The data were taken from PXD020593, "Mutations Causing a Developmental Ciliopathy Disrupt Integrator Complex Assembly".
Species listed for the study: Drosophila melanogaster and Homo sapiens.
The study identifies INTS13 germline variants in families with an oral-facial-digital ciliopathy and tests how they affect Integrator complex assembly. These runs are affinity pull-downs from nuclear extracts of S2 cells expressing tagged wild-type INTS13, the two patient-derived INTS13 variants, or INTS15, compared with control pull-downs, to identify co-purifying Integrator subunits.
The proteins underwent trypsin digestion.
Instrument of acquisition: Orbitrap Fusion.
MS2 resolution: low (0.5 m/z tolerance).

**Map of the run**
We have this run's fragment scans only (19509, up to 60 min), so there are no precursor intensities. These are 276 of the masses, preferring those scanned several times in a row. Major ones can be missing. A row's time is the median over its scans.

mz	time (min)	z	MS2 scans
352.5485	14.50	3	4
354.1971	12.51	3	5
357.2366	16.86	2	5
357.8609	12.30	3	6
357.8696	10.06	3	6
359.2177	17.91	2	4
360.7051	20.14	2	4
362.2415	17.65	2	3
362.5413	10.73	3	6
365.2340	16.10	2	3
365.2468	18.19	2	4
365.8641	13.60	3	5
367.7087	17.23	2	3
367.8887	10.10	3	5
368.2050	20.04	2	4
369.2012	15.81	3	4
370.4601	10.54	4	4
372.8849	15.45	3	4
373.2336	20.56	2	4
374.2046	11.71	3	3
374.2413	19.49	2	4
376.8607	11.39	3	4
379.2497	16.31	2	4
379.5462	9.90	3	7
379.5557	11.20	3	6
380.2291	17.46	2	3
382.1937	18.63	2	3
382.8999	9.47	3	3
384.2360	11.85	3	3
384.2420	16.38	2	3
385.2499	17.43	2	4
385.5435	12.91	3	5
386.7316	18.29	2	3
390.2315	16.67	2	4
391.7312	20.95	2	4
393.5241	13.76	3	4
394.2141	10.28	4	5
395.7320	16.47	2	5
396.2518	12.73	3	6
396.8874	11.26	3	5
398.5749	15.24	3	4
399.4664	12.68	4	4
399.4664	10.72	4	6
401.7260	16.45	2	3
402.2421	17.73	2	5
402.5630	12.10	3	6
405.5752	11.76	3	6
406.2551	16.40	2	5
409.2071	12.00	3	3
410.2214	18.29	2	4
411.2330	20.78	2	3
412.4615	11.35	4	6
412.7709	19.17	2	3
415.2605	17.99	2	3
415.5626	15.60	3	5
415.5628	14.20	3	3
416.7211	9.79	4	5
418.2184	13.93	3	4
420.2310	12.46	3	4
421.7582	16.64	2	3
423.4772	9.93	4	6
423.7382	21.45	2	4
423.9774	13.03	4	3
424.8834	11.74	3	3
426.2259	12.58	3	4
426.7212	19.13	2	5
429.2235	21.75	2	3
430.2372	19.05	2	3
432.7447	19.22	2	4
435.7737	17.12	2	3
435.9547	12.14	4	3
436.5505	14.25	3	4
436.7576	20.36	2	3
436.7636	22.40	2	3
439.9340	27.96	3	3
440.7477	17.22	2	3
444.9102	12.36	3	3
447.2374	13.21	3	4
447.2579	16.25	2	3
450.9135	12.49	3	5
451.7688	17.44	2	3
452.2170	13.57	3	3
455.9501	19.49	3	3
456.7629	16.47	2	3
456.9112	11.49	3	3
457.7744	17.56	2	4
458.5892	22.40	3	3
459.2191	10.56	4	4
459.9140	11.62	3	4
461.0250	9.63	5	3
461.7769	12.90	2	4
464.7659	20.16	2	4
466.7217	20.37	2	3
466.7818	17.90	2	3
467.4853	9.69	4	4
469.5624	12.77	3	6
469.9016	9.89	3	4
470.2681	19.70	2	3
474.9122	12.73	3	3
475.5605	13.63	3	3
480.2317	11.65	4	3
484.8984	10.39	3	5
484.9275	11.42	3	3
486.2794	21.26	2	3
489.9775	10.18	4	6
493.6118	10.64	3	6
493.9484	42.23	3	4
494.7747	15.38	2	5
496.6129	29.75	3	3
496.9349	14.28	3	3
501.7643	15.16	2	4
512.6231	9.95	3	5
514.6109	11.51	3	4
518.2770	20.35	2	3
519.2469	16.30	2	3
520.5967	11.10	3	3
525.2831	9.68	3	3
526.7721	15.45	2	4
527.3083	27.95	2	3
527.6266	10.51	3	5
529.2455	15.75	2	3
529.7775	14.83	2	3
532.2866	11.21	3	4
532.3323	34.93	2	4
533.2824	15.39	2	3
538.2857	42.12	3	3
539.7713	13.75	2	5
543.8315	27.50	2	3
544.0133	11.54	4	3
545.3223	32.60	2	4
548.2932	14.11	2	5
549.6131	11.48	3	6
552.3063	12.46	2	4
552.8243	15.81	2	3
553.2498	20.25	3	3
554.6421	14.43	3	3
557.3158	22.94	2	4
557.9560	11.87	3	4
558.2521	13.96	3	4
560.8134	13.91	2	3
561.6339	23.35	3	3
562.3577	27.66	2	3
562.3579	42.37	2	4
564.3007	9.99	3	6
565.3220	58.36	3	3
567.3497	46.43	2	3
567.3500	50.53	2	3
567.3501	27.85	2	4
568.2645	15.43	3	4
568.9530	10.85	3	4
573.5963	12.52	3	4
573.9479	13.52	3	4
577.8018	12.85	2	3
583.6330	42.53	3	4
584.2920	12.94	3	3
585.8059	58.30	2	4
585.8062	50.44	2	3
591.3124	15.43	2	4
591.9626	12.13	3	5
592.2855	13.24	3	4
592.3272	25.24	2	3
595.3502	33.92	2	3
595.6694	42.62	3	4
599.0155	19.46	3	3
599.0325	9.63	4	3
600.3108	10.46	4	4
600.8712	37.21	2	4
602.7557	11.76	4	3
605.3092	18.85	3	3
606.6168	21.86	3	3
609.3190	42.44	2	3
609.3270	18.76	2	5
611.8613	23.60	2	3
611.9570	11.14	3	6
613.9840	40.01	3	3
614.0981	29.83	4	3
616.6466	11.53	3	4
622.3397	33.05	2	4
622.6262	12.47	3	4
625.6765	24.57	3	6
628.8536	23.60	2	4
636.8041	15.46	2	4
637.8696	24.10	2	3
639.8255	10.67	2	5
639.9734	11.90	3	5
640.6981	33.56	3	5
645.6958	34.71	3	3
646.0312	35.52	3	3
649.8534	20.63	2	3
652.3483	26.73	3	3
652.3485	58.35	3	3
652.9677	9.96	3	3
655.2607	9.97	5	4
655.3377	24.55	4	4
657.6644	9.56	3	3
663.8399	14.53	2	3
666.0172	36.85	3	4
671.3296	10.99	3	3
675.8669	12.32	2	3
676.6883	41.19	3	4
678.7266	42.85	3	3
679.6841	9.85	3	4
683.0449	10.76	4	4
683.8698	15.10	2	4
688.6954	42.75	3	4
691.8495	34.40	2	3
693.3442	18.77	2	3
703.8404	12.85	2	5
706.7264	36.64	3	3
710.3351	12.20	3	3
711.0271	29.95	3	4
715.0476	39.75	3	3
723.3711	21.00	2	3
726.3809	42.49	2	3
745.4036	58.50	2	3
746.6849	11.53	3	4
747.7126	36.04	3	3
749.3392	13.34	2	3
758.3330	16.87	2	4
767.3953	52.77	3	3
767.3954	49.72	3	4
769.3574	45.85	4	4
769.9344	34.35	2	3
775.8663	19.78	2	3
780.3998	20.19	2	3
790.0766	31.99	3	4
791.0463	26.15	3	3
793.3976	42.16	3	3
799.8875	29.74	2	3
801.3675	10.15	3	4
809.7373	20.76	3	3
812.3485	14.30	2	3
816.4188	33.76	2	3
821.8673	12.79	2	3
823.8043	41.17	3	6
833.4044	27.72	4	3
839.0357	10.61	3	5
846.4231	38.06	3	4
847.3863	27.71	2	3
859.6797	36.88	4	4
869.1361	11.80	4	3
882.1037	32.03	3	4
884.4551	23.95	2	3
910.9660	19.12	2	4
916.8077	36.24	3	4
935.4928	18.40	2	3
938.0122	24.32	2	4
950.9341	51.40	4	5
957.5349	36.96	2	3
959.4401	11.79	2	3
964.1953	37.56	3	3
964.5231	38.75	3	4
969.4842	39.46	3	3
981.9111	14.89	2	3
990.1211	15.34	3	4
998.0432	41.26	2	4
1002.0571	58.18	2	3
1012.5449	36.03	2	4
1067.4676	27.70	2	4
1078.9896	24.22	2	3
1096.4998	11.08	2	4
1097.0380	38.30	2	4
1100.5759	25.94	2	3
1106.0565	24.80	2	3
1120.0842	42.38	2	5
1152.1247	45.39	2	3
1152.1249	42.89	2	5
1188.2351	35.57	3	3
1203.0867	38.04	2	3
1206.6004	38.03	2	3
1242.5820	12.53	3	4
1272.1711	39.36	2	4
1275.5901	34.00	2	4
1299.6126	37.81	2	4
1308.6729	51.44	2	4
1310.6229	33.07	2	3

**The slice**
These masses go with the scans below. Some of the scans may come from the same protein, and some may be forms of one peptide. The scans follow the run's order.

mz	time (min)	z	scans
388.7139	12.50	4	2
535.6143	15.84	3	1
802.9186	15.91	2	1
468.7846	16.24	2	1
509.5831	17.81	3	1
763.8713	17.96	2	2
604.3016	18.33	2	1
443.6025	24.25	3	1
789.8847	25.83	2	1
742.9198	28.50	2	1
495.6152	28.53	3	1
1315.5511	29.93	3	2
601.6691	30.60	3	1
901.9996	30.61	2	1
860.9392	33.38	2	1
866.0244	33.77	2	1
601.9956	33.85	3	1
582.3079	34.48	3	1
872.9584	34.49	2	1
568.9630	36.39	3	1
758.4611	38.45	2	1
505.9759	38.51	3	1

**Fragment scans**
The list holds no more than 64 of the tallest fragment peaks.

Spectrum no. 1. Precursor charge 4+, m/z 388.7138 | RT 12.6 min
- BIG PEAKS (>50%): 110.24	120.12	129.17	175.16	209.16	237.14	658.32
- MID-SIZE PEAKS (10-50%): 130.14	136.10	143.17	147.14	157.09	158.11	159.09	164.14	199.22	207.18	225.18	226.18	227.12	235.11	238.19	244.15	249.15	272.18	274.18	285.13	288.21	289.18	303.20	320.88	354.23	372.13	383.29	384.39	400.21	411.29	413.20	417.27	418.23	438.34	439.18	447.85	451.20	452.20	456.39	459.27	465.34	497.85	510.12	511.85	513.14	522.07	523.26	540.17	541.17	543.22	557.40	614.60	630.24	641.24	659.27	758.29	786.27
Suggested sequence: HVSDAIRDQLNKR
Confidence: almost certain, 99%
Protein: Integrator complex subunit 1 (IntS1, Q9W1C5, Drosophila melanogaster)
Peak annotations:
175.16 y1
303.20 y2
417.27 y3
465.34 y7^2
522.07 y8^2
557.40 y9^2
237.14 b2
439.18 b4
447.85 b8^2
511.85 b9^2
157.09 y1-18
400.21 y3-17
209.16 a2
658.32 y5 or y11^2
384.39 prec-18^4
418.23 y3 isotope

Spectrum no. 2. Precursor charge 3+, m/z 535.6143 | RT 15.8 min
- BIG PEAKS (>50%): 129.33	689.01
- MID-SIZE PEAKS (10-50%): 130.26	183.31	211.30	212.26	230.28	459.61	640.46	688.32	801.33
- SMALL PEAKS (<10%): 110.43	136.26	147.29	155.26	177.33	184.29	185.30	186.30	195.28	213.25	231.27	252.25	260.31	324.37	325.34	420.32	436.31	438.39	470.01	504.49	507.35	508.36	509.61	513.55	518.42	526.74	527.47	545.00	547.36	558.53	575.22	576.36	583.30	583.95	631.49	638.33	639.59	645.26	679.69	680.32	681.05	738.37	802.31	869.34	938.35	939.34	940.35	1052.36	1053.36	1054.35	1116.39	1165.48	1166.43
Suggested sequence: TKPLINHYMSC(cam)LK
Confidence: almost certain, 99%
Protein: Integrator complex subunit 1 (IntS1, Q9W1C5, Drosophila melanogaster)
Peak annotations:
147.29 y1
260.31 y2
420.32 y3
507.35 y4
638.33 y5
801.33 y6
938.35 y7
470.01 y7^2
1052.36 y8
526.74 y8^2
1165.48 y9
583.30 y9^2
688.32 y11^2
459.61 y11^3
230.28 b2
129.33 y1-18
639.59 y10^2 or a6
679.69 y11-18^2 or y11-17^2
136.26 imm Y
508.36 y4 isotope
802.31 y6 isotope
939.34 y7 isotope
1053.36 y8 isotope
1166.43 y9 isotope

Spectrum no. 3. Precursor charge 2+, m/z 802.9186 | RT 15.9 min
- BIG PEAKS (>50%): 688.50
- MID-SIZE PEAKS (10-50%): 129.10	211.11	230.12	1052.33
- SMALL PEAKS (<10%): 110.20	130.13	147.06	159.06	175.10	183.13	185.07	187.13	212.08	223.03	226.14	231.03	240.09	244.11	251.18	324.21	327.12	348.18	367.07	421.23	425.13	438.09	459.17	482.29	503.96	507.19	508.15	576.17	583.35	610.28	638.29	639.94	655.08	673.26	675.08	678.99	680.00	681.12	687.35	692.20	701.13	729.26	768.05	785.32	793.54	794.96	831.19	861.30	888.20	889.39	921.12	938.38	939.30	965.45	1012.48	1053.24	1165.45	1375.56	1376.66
The same neutral mass as scan 2, at another charge and at about the same time. The peaks in common include scan 2's y1, y4, y5, y7, y8, y9, y9^2 and y11^2.
Suggested sequence: TKPLINHYMSC(cam)LK
Confidence: almost certain, 99%
Protein: Integrator complex subunit 1 (IntS1, Q9W1C5, Drosophila melanogaster)
Peak annotations:
147.06 y1
507.19 y4
638.29 y5
938.38 y7
1052.33 y8
1165.45 y9
583.35 y9^2
639.94 y10^2
1375.56 y11
688.50 y11^2
230.12 b2
327.12 b3
129.10 y1-18
939.30 y7 isotope
1053.24 y8 isotope
1376.66 y11 isotope

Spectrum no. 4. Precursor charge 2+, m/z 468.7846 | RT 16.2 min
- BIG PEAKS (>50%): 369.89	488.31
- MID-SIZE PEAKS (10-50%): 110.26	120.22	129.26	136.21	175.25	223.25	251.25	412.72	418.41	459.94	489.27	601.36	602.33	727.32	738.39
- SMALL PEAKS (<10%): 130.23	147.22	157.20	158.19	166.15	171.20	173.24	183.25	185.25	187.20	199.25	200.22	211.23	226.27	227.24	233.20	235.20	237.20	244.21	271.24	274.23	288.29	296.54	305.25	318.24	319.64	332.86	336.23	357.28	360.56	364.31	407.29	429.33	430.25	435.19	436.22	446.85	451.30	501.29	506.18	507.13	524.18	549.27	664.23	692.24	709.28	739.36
Suggested sequence: TPHISLLR
Confidence: almost certain, 99%
Protein: Integrator complex subunit 1 (IntS1, Q9W1C5, Drosophila melanogaster)
Peak annotations:
175.25 y1
288.29 y2
488.31 y4
601.36 y5
738.39 y6
369.89 y6^2
418.41 y7^2
336.23 b3
271.24 y2-17
318.24 b3-18
171.20 a2
459.94 prec-18^2
110.26 imm H
489.27 y4 isotope
602.33 y5 isotope
739.36 y6 isotope

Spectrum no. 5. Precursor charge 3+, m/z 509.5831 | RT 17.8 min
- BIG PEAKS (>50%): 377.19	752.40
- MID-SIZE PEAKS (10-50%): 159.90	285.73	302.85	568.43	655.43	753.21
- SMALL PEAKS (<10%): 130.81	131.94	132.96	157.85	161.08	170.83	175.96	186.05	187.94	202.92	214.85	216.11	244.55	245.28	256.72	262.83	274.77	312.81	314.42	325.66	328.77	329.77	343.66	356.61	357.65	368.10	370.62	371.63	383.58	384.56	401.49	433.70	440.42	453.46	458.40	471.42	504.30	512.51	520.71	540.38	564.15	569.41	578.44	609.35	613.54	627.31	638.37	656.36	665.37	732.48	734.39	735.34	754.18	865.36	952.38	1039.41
Suggested sequence: WDVSSSLPSGQAHR
Confidence: almost certain, 99%
Protein: Integrator complex subunit 1 (IntS1, Q9W1C5, Drosophila melanogaster)
Peak annotations:
568.43 y5
655.43 y6
752.40 y7
377.19 y7^2
613.54 y12^2
569.41 y5 isotope
656.36 y6 isotope
753.21 y7 isotope

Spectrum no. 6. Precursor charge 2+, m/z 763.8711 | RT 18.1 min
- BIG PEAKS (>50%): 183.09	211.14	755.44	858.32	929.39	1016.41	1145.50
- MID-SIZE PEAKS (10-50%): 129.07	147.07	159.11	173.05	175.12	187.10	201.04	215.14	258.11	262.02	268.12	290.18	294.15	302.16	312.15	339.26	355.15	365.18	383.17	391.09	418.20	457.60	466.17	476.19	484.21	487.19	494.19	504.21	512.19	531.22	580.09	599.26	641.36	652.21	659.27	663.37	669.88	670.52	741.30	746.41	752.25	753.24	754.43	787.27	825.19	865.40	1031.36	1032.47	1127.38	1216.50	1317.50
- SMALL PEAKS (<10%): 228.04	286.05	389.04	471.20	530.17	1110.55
Suggested sequence: WDVSSSLPSGQAHR
Confidence: almost certain, 99%
Protein: Integrator complex subunit 1 (IntS1, Q9W1C5, Drosophila melanogaster)
Peak annotations:
175.12 y1
312.15 y2
752.25 y7
865.40 y8
302.16 b2
1016.41 b10
294.15 y2-18
365.18 y3-18
494.19 y4-17
1127.38 b11-17
383.17 y3 or b3-18
753.24 y7 isotope

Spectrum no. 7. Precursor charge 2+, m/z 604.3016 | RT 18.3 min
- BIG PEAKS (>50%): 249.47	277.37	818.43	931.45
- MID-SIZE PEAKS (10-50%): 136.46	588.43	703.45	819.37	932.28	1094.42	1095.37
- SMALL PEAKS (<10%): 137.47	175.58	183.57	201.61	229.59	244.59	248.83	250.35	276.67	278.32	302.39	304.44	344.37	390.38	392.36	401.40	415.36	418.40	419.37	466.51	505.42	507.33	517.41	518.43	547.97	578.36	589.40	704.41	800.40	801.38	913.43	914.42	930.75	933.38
Suggested sequence: IYIDDAVNER
Confidence: almost certain, 99%
Protein: Integrator complex subunit 1 (IntS1, Q9W1C5, Drosophila melanogaster)
Peak annotations:
304.44 y2
418.40 y3
517.41 y4
588.43 y5
703.45 y6
818.43 y7
931.45 y8
466.51 y8^2
1094.42 y9
277.37 b2
914.42 y8-17
249.47 a2
136.46 imm Y
419.37 y3 isotope
518.43 y4 isotope
589.40 y5 isotope
704.41 y6 isotope
819.37 y7 isotope
932.28 y8 isotope
1095.37 y9 isotope

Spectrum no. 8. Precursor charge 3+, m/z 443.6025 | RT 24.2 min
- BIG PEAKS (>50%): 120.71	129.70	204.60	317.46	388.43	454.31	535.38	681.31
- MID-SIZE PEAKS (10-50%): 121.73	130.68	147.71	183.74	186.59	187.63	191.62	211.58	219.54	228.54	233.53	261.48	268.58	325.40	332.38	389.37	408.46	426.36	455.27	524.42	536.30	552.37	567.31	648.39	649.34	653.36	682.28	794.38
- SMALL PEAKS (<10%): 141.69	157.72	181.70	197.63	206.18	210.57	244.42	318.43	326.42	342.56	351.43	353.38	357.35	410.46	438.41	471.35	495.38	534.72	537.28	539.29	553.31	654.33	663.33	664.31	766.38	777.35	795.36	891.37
Suggested sequence: KVPLGGELFALGK
Confidence: almost certain, 99%
Protein: Integrator complex subunit 1 (IntS1, Q9W1C5, Drosophila melanogaster)
Peak annotations:
317.46 y3
388.43 y4
535.38 y5
648.39 y6
891.37 y9
438.41 b4
495.38 b5
552.37 b6
681.31 b7
794.38 b8
471.35 b9^2
332.38 b7-18^2
410.46 a4
536.30 y5 isotope
649.34 y6 isotope
682.28 b7 isotope
795.36 b8 isotope

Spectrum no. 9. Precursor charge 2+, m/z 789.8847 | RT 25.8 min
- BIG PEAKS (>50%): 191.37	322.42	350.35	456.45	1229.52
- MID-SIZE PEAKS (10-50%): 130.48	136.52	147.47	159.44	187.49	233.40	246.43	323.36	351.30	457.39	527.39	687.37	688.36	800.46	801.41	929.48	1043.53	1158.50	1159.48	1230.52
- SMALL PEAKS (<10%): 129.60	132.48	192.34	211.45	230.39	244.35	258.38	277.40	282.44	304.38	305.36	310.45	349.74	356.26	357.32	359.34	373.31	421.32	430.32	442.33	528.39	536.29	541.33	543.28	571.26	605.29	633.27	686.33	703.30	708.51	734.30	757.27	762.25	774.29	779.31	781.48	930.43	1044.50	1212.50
Suggested sequence: YWADNELC(cam)APLVK
Confidence: almost certain, 99%
Protein: Integrator complex subunit 1 (IntS1, Q9W1C5, Drosophila melanogaster)
Peak annotations:
246.43 y2
359.34 y3
456.45 y4
527.39 y5
687.37 y6
800.46 y7
929.48 y8
1043.53 y9
1158.50 y10
1229.52 y11
708.51 y12^2
350.35 b2
421.32 b3
536.29 b4
779.31 b6
1212.50 y11-17
633.27 b5-17
762.25 b6-17
322.42 a2
351.30 b2 isotope
457.39 y4 isotope
528.39 y5 isotope
688.36 y6 isotope
801.41 y7 isotope
930.43 y8 isotope
1044.50 y9 isotope
1159.48 y10 isotope
1230.52 y11 isotope

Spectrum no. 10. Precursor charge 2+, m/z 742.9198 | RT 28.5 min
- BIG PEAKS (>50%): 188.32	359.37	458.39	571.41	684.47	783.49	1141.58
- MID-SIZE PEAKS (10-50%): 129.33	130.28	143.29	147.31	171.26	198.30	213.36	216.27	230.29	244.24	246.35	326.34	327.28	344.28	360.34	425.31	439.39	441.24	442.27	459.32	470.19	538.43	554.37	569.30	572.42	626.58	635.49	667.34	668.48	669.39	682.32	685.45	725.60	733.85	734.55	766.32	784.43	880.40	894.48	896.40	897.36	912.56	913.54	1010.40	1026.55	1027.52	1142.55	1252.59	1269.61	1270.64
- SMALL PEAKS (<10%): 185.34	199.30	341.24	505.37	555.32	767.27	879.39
Suggested sequence: NTQDNEVLLVLVK
Confidence: almost certain, 99%
Protein: Integrator complex subunit 1 (IntS1, Q9W1C5, Drosophila melanogaster)
Peak annotations:
147.31 y1
246.35 y2
359.37 y3
458.39 y4
571.41 y5
684.47 y6
783.49 y7
912.56 y8
1026.55 y9
1141.58 y10
1269.61 y11
635.49 y11^2
216.27 b2
344.28 b3
341.24 y3-18
554.37 y5-17
442.27 b4-17
896.40 b8-18
1010.40 b9-17
188.32 a2
441.24 b4-18 or y4-17
733.85 prec-18^2
360.34 y3 isotope
572.42 y5 isotope
685.45 y6 isotope
784.43 y7 isotope
913.54 y8 isotope
1142.55 y10 isotope
1270.64 y11 isotope

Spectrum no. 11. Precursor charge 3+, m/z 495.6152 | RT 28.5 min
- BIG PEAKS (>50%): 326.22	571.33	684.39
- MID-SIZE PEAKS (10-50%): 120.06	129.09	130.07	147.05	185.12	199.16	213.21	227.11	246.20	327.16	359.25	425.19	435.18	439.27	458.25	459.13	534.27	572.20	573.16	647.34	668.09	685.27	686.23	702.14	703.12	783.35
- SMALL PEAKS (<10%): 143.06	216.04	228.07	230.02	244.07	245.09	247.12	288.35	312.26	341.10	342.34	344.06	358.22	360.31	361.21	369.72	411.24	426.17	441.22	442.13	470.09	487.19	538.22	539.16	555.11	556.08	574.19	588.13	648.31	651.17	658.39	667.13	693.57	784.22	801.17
Same neutral mass as scan 10, at another charge and at about the same time. The peaks in common include scan 10's b2, b3, y1, y2, y3, y4, y5 and y6.
Suggested sequence: NTQDNEVLLVLVK
Confidence: almost certain, 99%
Protein: Integrator complex subunit 1 (IntS1, Q9W1C5, Drosophila melanogaster)
Peak annotations:
147.05 y1
246.20 y2
359.25 y3
458.25 y4
571.33 y5
684.39 y6
216.04 b2
344.06 b3
702.14 b6
801.17 b7
341.10 y3-18
442.13 b4-17
555.11 b5-18
556.08 b5-17
360.31 y3 isotope
572.20 y5 isotope
685.27 y6 isotope
703.12 b6 isotope

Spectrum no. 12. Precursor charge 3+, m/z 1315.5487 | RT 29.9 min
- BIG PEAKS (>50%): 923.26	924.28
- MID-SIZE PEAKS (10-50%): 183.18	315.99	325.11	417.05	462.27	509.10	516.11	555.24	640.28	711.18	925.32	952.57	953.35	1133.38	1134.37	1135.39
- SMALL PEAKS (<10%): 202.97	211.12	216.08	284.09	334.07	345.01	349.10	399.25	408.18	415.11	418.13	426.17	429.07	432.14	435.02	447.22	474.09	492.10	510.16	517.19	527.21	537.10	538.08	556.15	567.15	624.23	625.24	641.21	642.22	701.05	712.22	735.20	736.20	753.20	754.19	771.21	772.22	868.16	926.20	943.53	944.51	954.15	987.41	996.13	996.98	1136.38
Suggested sequence: DSMTVDDDSGDNSTQSLDASPLNTESEPIPDAMC(cam)TTK
Confidence: highly likely, 90%
Protein: Integrator complex subunit 1 (IntS1, Q9W1C5, Drosophila melanogaster)
Peak annotations:
349.10 y3
509.10 y4
640.28 y5
711.18 y6
923.26 y8
462.27 y8^2
1133.38 y10
567.15 y10^2
952.57 y17^2
202.97 b2
334.07 b3
435.02 b4
325.11 b6^2
492.10 y4-17
315.99 b3-18
417.05 b4-18
516.11 b5-18
736.20 a7
418.13 b4-18 isotope
510.16 y4 isotope
517.19 b5-18 isotope
641.21 y5 isotope
712.22 y6 isotope
924.28 y8 isotope
1134.37 y10 isotope

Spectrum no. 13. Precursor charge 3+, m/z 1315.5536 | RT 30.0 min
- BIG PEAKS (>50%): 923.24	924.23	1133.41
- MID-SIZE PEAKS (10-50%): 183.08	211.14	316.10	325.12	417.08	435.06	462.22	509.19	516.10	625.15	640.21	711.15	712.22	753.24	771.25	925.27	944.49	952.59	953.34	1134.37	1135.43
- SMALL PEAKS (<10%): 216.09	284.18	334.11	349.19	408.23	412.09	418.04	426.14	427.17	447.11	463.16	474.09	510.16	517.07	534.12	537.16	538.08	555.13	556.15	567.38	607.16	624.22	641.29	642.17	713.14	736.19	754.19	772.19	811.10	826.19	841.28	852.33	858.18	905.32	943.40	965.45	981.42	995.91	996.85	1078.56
Same precursor as scan 12 and at about the same time. The peaks in common include scan 12's y4, y5, y6, y8, y8^2, y10, y10^2 and y17^2.
Suggested sequence: DSMTVDDDSGDNSTQSLDASPLNTESEPIPDAMC(cam)TTK
Confidence: highly likely, 90%
Protein: Integrator complex subunit 1 (IntS1, Q9W1C5, Drosophila melanogaster)
Peak annotations:
349.19 y3
509.19 y4
640.21 y5
711.15 y6
826.19 y7
923.24 y8
462.22 y8^2
1133.41 y10
567.38 y10^2
952.59 y17^2
995.91 y18^2
334.11 b3
435.06 b4
534.12 b5
325.12 b6^2
905.32 y8-18
417.08 b4-18
516.10 b5-18
736.19 a7
418.04 b4-18 isotope
510.16 y4 isotope
517.07 b5-18 isotope
641.29 y5 isotope
712.22 y6 isotope
924.23 y8 isotope
1134.37 y10 isotope

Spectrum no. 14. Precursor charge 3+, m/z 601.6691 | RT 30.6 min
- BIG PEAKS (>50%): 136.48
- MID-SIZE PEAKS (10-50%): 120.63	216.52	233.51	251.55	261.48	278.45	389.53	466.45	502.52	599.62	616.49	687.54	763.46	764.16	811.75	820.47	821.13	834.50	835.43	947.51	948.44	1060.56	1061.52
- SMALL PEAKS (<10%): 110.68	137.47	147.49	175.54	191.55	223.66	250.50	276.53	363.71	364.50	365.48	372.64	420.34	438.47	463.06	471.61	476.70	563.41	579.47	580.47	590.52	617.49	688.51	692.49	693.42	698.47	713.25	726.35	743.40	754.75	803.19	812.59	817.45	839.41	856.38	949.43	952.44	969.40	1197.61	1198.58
Suggested sequence: YNTNLHILFANLLTR
Confidence: almost certain, 99%
Protein: Integrator complex subunit 1 (IntS1, Q9W1C5, Drosophila melanogaster)
Peak annotations:
276.53 y2
389.53 y3
502.52 y4
616.49 y5
687.54 y6
834.50 y7
947.51 y8
1060.56 y9
1197.61 y10
599.62 y10^2
713.25 y12^2
763.46 y13^2
820.47 y14^2
278.45 b2
743.40 b6
856.38 b7
590.52 y10-18^2
811.75 y14-18^2
726.35 b6-17
136.48 imm Y
617.49 y5 isotope
688.51 y6 isotope
835.43 y7 isotope
948.44 y8 isotope
1061.52 y9 isotope
1198.58 y10 isotope

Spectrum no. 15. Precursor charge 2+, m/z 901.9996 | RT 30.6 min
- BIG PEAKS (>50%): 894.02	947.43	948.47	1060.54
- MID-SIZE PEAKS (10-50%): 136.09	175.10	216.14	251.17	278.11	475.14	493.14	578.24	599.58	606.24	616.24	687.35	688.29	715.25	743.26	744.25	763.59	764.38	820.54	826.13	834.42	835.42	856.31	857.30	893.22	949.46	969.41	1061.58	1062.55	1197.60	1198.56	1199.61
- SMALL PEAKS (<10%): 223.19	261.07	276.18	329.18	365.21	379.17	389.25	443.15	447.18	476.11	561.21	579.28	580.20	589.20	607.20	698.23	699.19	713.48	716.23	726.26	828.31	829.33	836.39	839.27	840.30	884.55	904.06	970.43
The same neutral mass as scan 14, at another charge and at about the same time. Recurring here: scan 14's y6, y7, y8, y9, y10, y10^2, y13^2 and y14^2.
Suggested sequence: YNTNLHILFANLLTR
Confidence: almost certain, 99%
Protein: Integrator complex subunit 1 (IntS1, Q9W1C5, Drosophila melanogaster)
Peak annotations:
175.10 y1
276.18 y2
389.25 y3
616.24 y5
687.35 y6
834.42 y7
947.43 y8
1060.54 y9
1197.60 y10
599.58 y10^2
763.59 y13^2
820.54 y14^2
278.11 b2
379.17 b3
493.14 b4
606.24 b5
743.26 b6
856.31 b7
969.41 b8
261.07 b2-17
475.14 b4-18
589.20 b5-17
726.26 b6-17
839.27 b7-17
578.24 a5
715.25 a6
893.22 prec-18^2
607.20 b5 isotope
688.29 y6 isotope
744.25 b6 isotope
835.42 y7 isotope
857.30 b7 isotope
948.47 y8 isotope
970.43 b8 isotope
1061.58 y9 isotope
1198.56 y10 isotope

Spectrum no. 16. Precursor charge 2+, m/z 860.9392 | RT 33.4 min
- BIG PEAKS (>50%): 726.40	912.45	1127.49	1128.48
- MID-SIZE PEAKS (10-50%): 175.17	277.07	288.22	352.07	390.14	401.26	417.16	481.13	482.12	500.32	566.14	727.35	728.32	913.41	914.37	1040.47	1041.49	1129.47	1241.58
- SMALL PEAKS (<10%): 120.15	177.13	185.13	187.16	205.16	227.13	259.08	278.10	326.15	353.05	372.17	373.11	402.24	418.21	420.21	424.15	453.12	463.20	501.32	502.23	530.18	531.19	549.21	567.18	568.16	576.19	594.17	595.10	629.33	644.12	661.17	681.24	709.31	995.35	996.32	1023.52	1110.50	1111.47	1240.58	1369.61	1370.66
Suggested sequence: GFM(ox)EISQWPEVLLR
Confidence: almost certain, 99%
Protein: Integrator complex subunit 1 (IntS1, Q9W1C5, Drosophila melanogaster)
Peak annotations:
175.17 y1
288.22 y2
401.26 y3
500.32 y4
629.33 y5
726.40 y6
912.45 y7
1040.47 y8
1127.49 y9
1240.58 y10
1369.61 y11
205.16 b2
352.07 b3
481.13 b4
594.17 b5
681.24 b6
995.35 b8
709.31 y6-17
1023.52 y8-17
1110.50 y9-17
187.16 b2-18
463.20 b4-18
576.19 b5-18
177.13 a2
453.12 a4
566.14 a5
120.15 imm F
353.05 b3 isotope
402.24 y3 isotope
482.12 b4 isotope
501.32 y4 isotope
595.10 b5 isotope
727.35 y6 isotope
913.41 y7 isotope
1041.49 y8 isotope
1111.47 y9-17 isotope
1128.48 y9 isotope
1370.66 y11 isotope

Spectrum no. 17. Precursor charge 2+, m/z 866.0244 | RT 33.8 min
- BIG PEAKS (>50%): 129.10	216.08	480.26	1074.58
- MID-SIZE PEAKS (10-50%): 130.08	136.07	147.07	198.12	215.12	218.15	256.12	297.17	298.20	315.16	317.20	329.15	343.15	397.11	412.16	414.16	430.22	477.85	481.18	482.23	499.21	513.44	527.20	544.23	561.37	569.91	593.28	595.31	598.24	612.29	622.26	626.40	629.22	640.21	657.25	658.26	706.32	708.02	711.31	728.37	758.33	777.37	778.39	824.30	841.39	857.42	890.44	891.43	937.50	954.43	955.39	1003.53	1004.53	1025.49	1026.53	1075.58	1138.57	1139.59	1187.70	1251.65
Suggested sequence: SKVDNIALLALIYVAK
Confidence: almost certain, 99%
Protein: Integrator complex subunit 1 (IntS1, Q9W1C5, Drosophila melanogaster)
Peak annotations:
147.07 y1
218.15 y2
317.20 y3
480.26 y4
593.28 y5
706.32 y6
777.37 y7
890.44 y8
1003.53 y9
1074.58 y10
1187.70 y11
758.33 y14^2
216.08 b2
315.16 b3
430.22 b4
544.23 b5
657.25 b6
728.37 b7
841.39 b8
954.43 b9
477.85 b9^2
1025.49 b10
1138.57 b11
569.91 b11^2
1251.65 b12
626.40 b12^2
708.02 b13^2
129.10 y1-18
198.12 b2-18
297.17 b3-18
412.16 b4-18
527.20 b5-17
640.21 b6-17
711.31 b7-17
824.30 b8-17
937.50 b9-17
629.22 a6
136.07 imm Y
481.18 y4 isotope
658.26 b6 isotope
778.39 y7 isotope
891.43 y8 isotope
1004.53 y9 isotope
1026.53 b10 isotope
1075.58 y10 isotope
1139.59 b11 isotope

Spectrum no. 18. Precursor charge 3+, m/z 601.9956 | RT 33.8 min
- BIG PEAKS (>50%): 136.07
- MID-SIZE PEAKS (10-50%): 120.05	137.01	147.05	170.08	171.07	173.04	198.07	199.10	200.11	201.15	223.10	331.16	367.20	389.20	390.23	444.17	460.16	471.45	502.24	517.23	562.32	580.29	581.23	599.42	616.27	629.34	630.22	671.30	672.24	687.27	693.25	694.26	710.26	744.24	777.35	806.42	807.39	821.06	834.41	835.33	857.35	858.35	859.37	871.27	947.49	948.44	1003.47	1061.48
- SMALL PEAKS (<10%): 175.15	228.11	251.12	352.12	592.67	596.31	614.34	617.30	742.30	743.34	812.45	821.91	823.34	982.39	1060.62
Against scan 14, the neutral mass is about 0.98 Da heavier. The peaks in common include scan 14's y3, y4, y5, y6, y7, y8, y9 and y10^2.
Suggested sequence: YN(deam)TNLHILFANLLTR
Confidence: more likely than not, 80%
Other contenders: YNTN(deam)LHILFANLLTR - less likely, 15%
These differ only in where the modification sits.
Protein: Integrator complex subunit 1 (IntS1, Q9W1C5, Drosophila melanogaster)
Peak annotations for the first candidate:
175.15 y1
389.20 y3
502.24 y4
616.27 y5
687.27 y6
834.41 y7
947.49 y8
1060.62 y9
599.42 y10^2
821.06 y14^2
744.24 b6
857.35 b7
352.12 a3
120.05 imm F
136.07 imm Y
617.30 y5 isotope
835.33 y7 isotope

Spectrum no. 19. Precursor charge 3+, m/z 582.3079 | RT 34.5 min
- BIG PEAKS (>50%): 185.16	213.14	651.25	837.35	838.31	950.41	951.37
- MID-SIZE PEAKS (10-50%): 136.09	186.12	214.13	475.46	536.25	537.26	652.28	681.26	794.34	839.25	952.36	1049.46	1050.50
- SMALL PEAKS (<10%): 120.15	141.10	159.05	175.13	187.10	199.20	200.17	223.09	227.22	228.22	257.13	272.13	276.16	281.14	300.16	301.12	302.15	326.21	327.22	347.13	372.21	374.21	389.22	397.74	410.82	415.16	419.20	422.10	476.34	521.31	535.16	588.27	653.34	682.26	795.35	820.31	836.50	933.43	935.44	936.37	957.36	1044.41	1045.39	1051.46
Suggested sequence: FAQQLLSYIC(cam)FNIK
Confidence: almost certain, 99%
Protein: Integrator complex subunit 1 (IntS1, Q9W1C5, Drosophila melanogaster)
Peak annotations:
374.21 y3
521.31 y4
681.26 y5
794.34 y6
397.74 y6^2
957.36 y7
1044.41 y8
347.13 b3
588.27 b5
933.43 b8-18
136.09 imm Y
682.26 y5 isotope
795.35 y6 isotope
1045.39 y8 isotope

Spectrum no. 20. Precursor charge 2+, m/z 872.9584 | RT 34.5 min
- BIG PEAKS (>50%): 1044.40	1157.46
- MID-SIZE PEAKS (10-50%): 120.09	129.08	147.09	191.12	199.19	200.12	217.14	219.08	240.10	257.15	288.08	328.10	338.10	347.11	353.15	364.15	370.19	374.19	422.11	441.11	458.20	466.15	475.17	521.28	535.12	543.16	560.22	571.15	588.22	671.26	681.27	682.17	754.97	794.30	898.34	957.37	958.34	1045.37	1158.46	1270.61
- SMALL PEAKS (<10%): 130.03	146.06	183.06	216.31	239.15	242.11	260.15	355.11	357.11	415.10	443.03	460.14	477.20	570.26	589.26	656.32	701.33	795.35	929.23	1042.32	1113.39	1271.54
Same neutral mass as scan 19, in a different charge state and at about the same time. The peaks in common include scan 19's b3, b5, y3, y4, y5, y6, y7 and y8.
Suggested sequence: FAQQLLSYIC(cam)FNIK
Confidence: almost certain, 99%
Protein: Integrator complex subunit 1 (IntS1, Q9W1C5, Drosophila melanogaster)
Peak annotations:
147.09 y1
260.15 y2
374.19 y3
521.28 y4
681.27 y5
794.30 y6
957.37 y7
1044.40 y8
1157.46 y9
1270.61 y10
219.08 b2
347.11 b3
475.17 b4
588.22 b5
701.33 b6
129.08 y1-18
242.11 y2-18
357.11 y3-17
458.20 b4-17
570.26 b5-18
571.15 b5-17
191.12 a2
560.22 a5
589.26 b5 isotope
682.17 y5 isotope
795.35 y6 isotope
958.34 y7 isotope
1045.37 y8 isotope
1158.46 y9 isotope
1271.54 y10 isotope

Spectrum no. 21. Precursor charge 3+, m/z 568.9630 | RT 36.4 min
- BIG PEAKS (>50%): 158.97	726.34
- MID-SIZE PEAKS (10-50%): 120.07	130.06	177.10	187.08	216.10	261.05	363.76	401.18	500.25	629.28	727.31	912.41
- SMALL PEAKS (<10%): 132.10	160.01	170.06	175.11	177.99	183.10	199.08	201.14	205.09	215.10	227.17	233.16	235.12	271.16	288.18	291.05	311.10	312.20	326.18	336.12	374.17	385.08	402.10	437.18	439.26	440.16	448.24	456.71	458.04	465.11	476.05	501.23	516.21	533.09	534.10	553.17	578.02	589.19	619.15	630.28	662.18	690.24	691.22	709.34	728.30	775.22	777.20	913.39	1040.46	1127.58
Compared with scan 16, the neutral mass is about 16.00 Da lighter. The peaks in common include that scan's y2, y3, y4, y5, y6, y7, y8 and y9. Moved by the same mass: scan 16's b3 to 336.12, b4 to 465.11.
Suggested sequence: GFMEISQWPEVLLR
Confidence: almost certain, 99%
Protein: Integrator complex subunit 1 (IntS1, Q9W1C5, Drosophila melanogaster)
Peak annotations:
175.11 y1
288.18 y2
401.18 y3
201.14 y3^2
500.25 y4
629.28 y5
726.34 y6
363.76 y6^2
912.41 y7
456.71 y7^2
1040.46 y8
1127.58 y9
205.09 b2
336.12 b3
465.11 b4
187.08 b2-18
775.22 b7-18
177.10 a2
120.07 imm F
158.97 imm W
501.23 y4 isotope
630.28 y5 isotope
727.31 y6 isotope
913.39 y7 isotope

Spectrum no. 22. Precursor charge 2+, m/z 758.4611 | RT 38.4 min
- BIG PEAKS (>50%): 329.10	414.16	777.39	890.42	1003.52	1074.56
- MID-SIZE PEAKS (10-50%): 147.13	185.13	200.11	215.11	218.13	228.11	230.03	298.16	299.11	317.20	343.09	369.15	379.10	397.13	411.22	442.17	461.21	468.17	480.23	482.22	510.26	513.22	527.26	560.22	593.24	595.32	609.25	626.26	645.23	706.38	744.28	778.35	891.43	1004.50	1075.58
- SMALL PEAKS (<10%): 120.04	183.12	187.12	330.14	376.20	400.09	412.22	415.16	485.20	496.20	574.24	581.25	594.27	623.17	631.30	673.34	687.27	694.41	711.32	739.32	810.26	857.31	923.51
Relative to scan 17, this peptide measures about 215.13 Da lighter. The peaks in common include scan 17's y3, y4, y5, y6, y7, y8, y9 and y10. Moved by the same mass: scan 17's b4 to 215.11 (b2 here), b5 to 329.10 (b3 here), b6 to 442.17 (b4 here), b7 to 513.22 (b5 here), b8 to 626.26 (b6 here).
Suggested sequence: VDNIALLALIYVAK
Confidence: almost certain, 99%
Protein: Integrator complex subunit 1 (IntS1, Q9W1C5, Drosophila melanogaster)
Peak annotations:
147.13 y1
218.13 y2
317.20 y3
480.23 y4
593.24 y5
706.38 y6
777.39 y7
890.42 y8
1003.52 y9
1074.56 y10
215.11 b2
329.10 b3
442.17 b4
513.22 b5
626.26 b6
739.32 b7
923.51 b9
200.11 y2-18
496.20 b5-17
609.25 b6-17
187.12 a2
414.16 a4
485.20 a5
711.32 a7
594.27 y5 isotope
778.35 y7 isotope
891.43 y8 isotope
1004.50 y9 isotope
1075.58 y10 isotope

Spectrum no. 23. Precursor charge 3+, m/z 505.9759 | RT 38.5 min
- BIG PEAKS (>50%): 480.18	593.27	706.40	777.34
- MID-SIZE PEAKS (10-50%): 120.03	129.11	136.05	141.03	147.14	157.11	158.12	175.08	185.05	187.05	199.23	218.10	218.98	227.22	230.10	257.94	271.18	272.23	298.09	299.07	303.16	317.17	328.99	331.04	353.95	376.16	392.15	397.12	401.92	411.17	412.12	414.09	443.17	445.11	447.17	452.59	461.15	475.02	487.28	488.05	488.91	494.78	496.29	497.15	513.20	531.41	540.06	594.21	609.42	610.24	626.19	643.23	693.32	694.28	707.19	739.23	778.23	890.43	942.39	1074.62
Same neutral mass as scan 22, at another charge and at about the same time. Recurring here: that scan's y2, y3, y4, y5, y6, y7, y8 and y10.
Suggested sequence: VDNIALLALIYVAK
Confidence: almost certain, 99%
Protein: Integrator complex subunit 1 (IntS1, Q9W1C5, Drosophila melanogaster)
Peak annotations:
147.14 y1
218.10 y2
317.17 y3
480.18 y4
593.27 y5
706.40 y6
777.34 y7
890.43 y8
1074.62 y10
328.99 b3
513.20 b5
626.19 b6
739.23 b7
129.11 y1-18
187.05 a2
136.05 imm Y
778.23 y7 isotope

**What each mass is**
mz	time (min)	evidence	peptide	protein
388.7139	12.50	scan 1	HVSDAIRDQLNKR	IntS1
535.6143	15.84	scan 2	TKPLINHYMSC(cam)LK	IntS1
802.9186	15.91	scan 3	TKPLINHYMSC(cam)LK	IntS1
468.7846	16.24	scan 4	TPHISLLR	IntS1
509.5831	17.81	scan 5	WDVSSSLPSGQAHR	IntS1
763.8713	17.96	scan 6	WDVSSSLPSGQAHR	IntS1
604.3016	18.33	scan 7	IYIDDAVNER	IntS1
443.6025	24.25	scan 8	KVPLGGELFALGK	IntS1
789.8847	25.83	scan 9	YWADNELC(cam)APLVK	IntS1
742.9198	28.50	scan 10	NTQDNEVLLVLVK	IntS1
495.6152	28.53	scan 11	NTQDNEVLLVLVK	IntS1
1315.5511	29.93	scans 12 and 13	DSMTVDDDSGDNSTQSLDASPLNTESEPIPDAMC(cam)TTK	IntS1
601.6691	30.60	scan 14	YNTNLHILFANLLTR	IntS1
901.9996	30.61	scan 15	YNTNLHILFANLLTR	IntS1
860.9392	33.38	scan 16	GFM(ox)EISQWPEVLLR	IntS1
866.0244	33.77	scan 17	SKVDNIALLALIYVAK	IntS1
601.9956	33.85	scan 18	YN(deam)TNLHILFANLLTR (site uncertain)	IntS1
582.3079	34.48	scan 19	FAQQLLSYIC(cam)FNIK	IntS1
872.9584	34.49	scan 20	FAQQLLSYIC(cam)FNIK	IntS1
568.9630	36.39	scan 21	GFMEISQWPEVLLR	IntS1
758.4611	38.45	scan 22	VDNIALLALIYVAK	IntS1
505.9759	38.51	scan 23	VDNIALLALIYVAK	IntS1

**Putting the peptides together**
- Scans 1, 2, 3, 4, 5, 6, 7, 8, 9, 10, 11, 12, 13, 14, 15, 16, 17, 18, 19, 20, 21, 22 and 23: 14 peptides of Integrator complex subunit 1 (IntS1, Q9W1C5, Drosophila melanogaster). These scans cover residues 15-27, 131-146, 175-226, 236-294, 305-317, 360-373, 376-388 and 393-405 of its 2053 residues.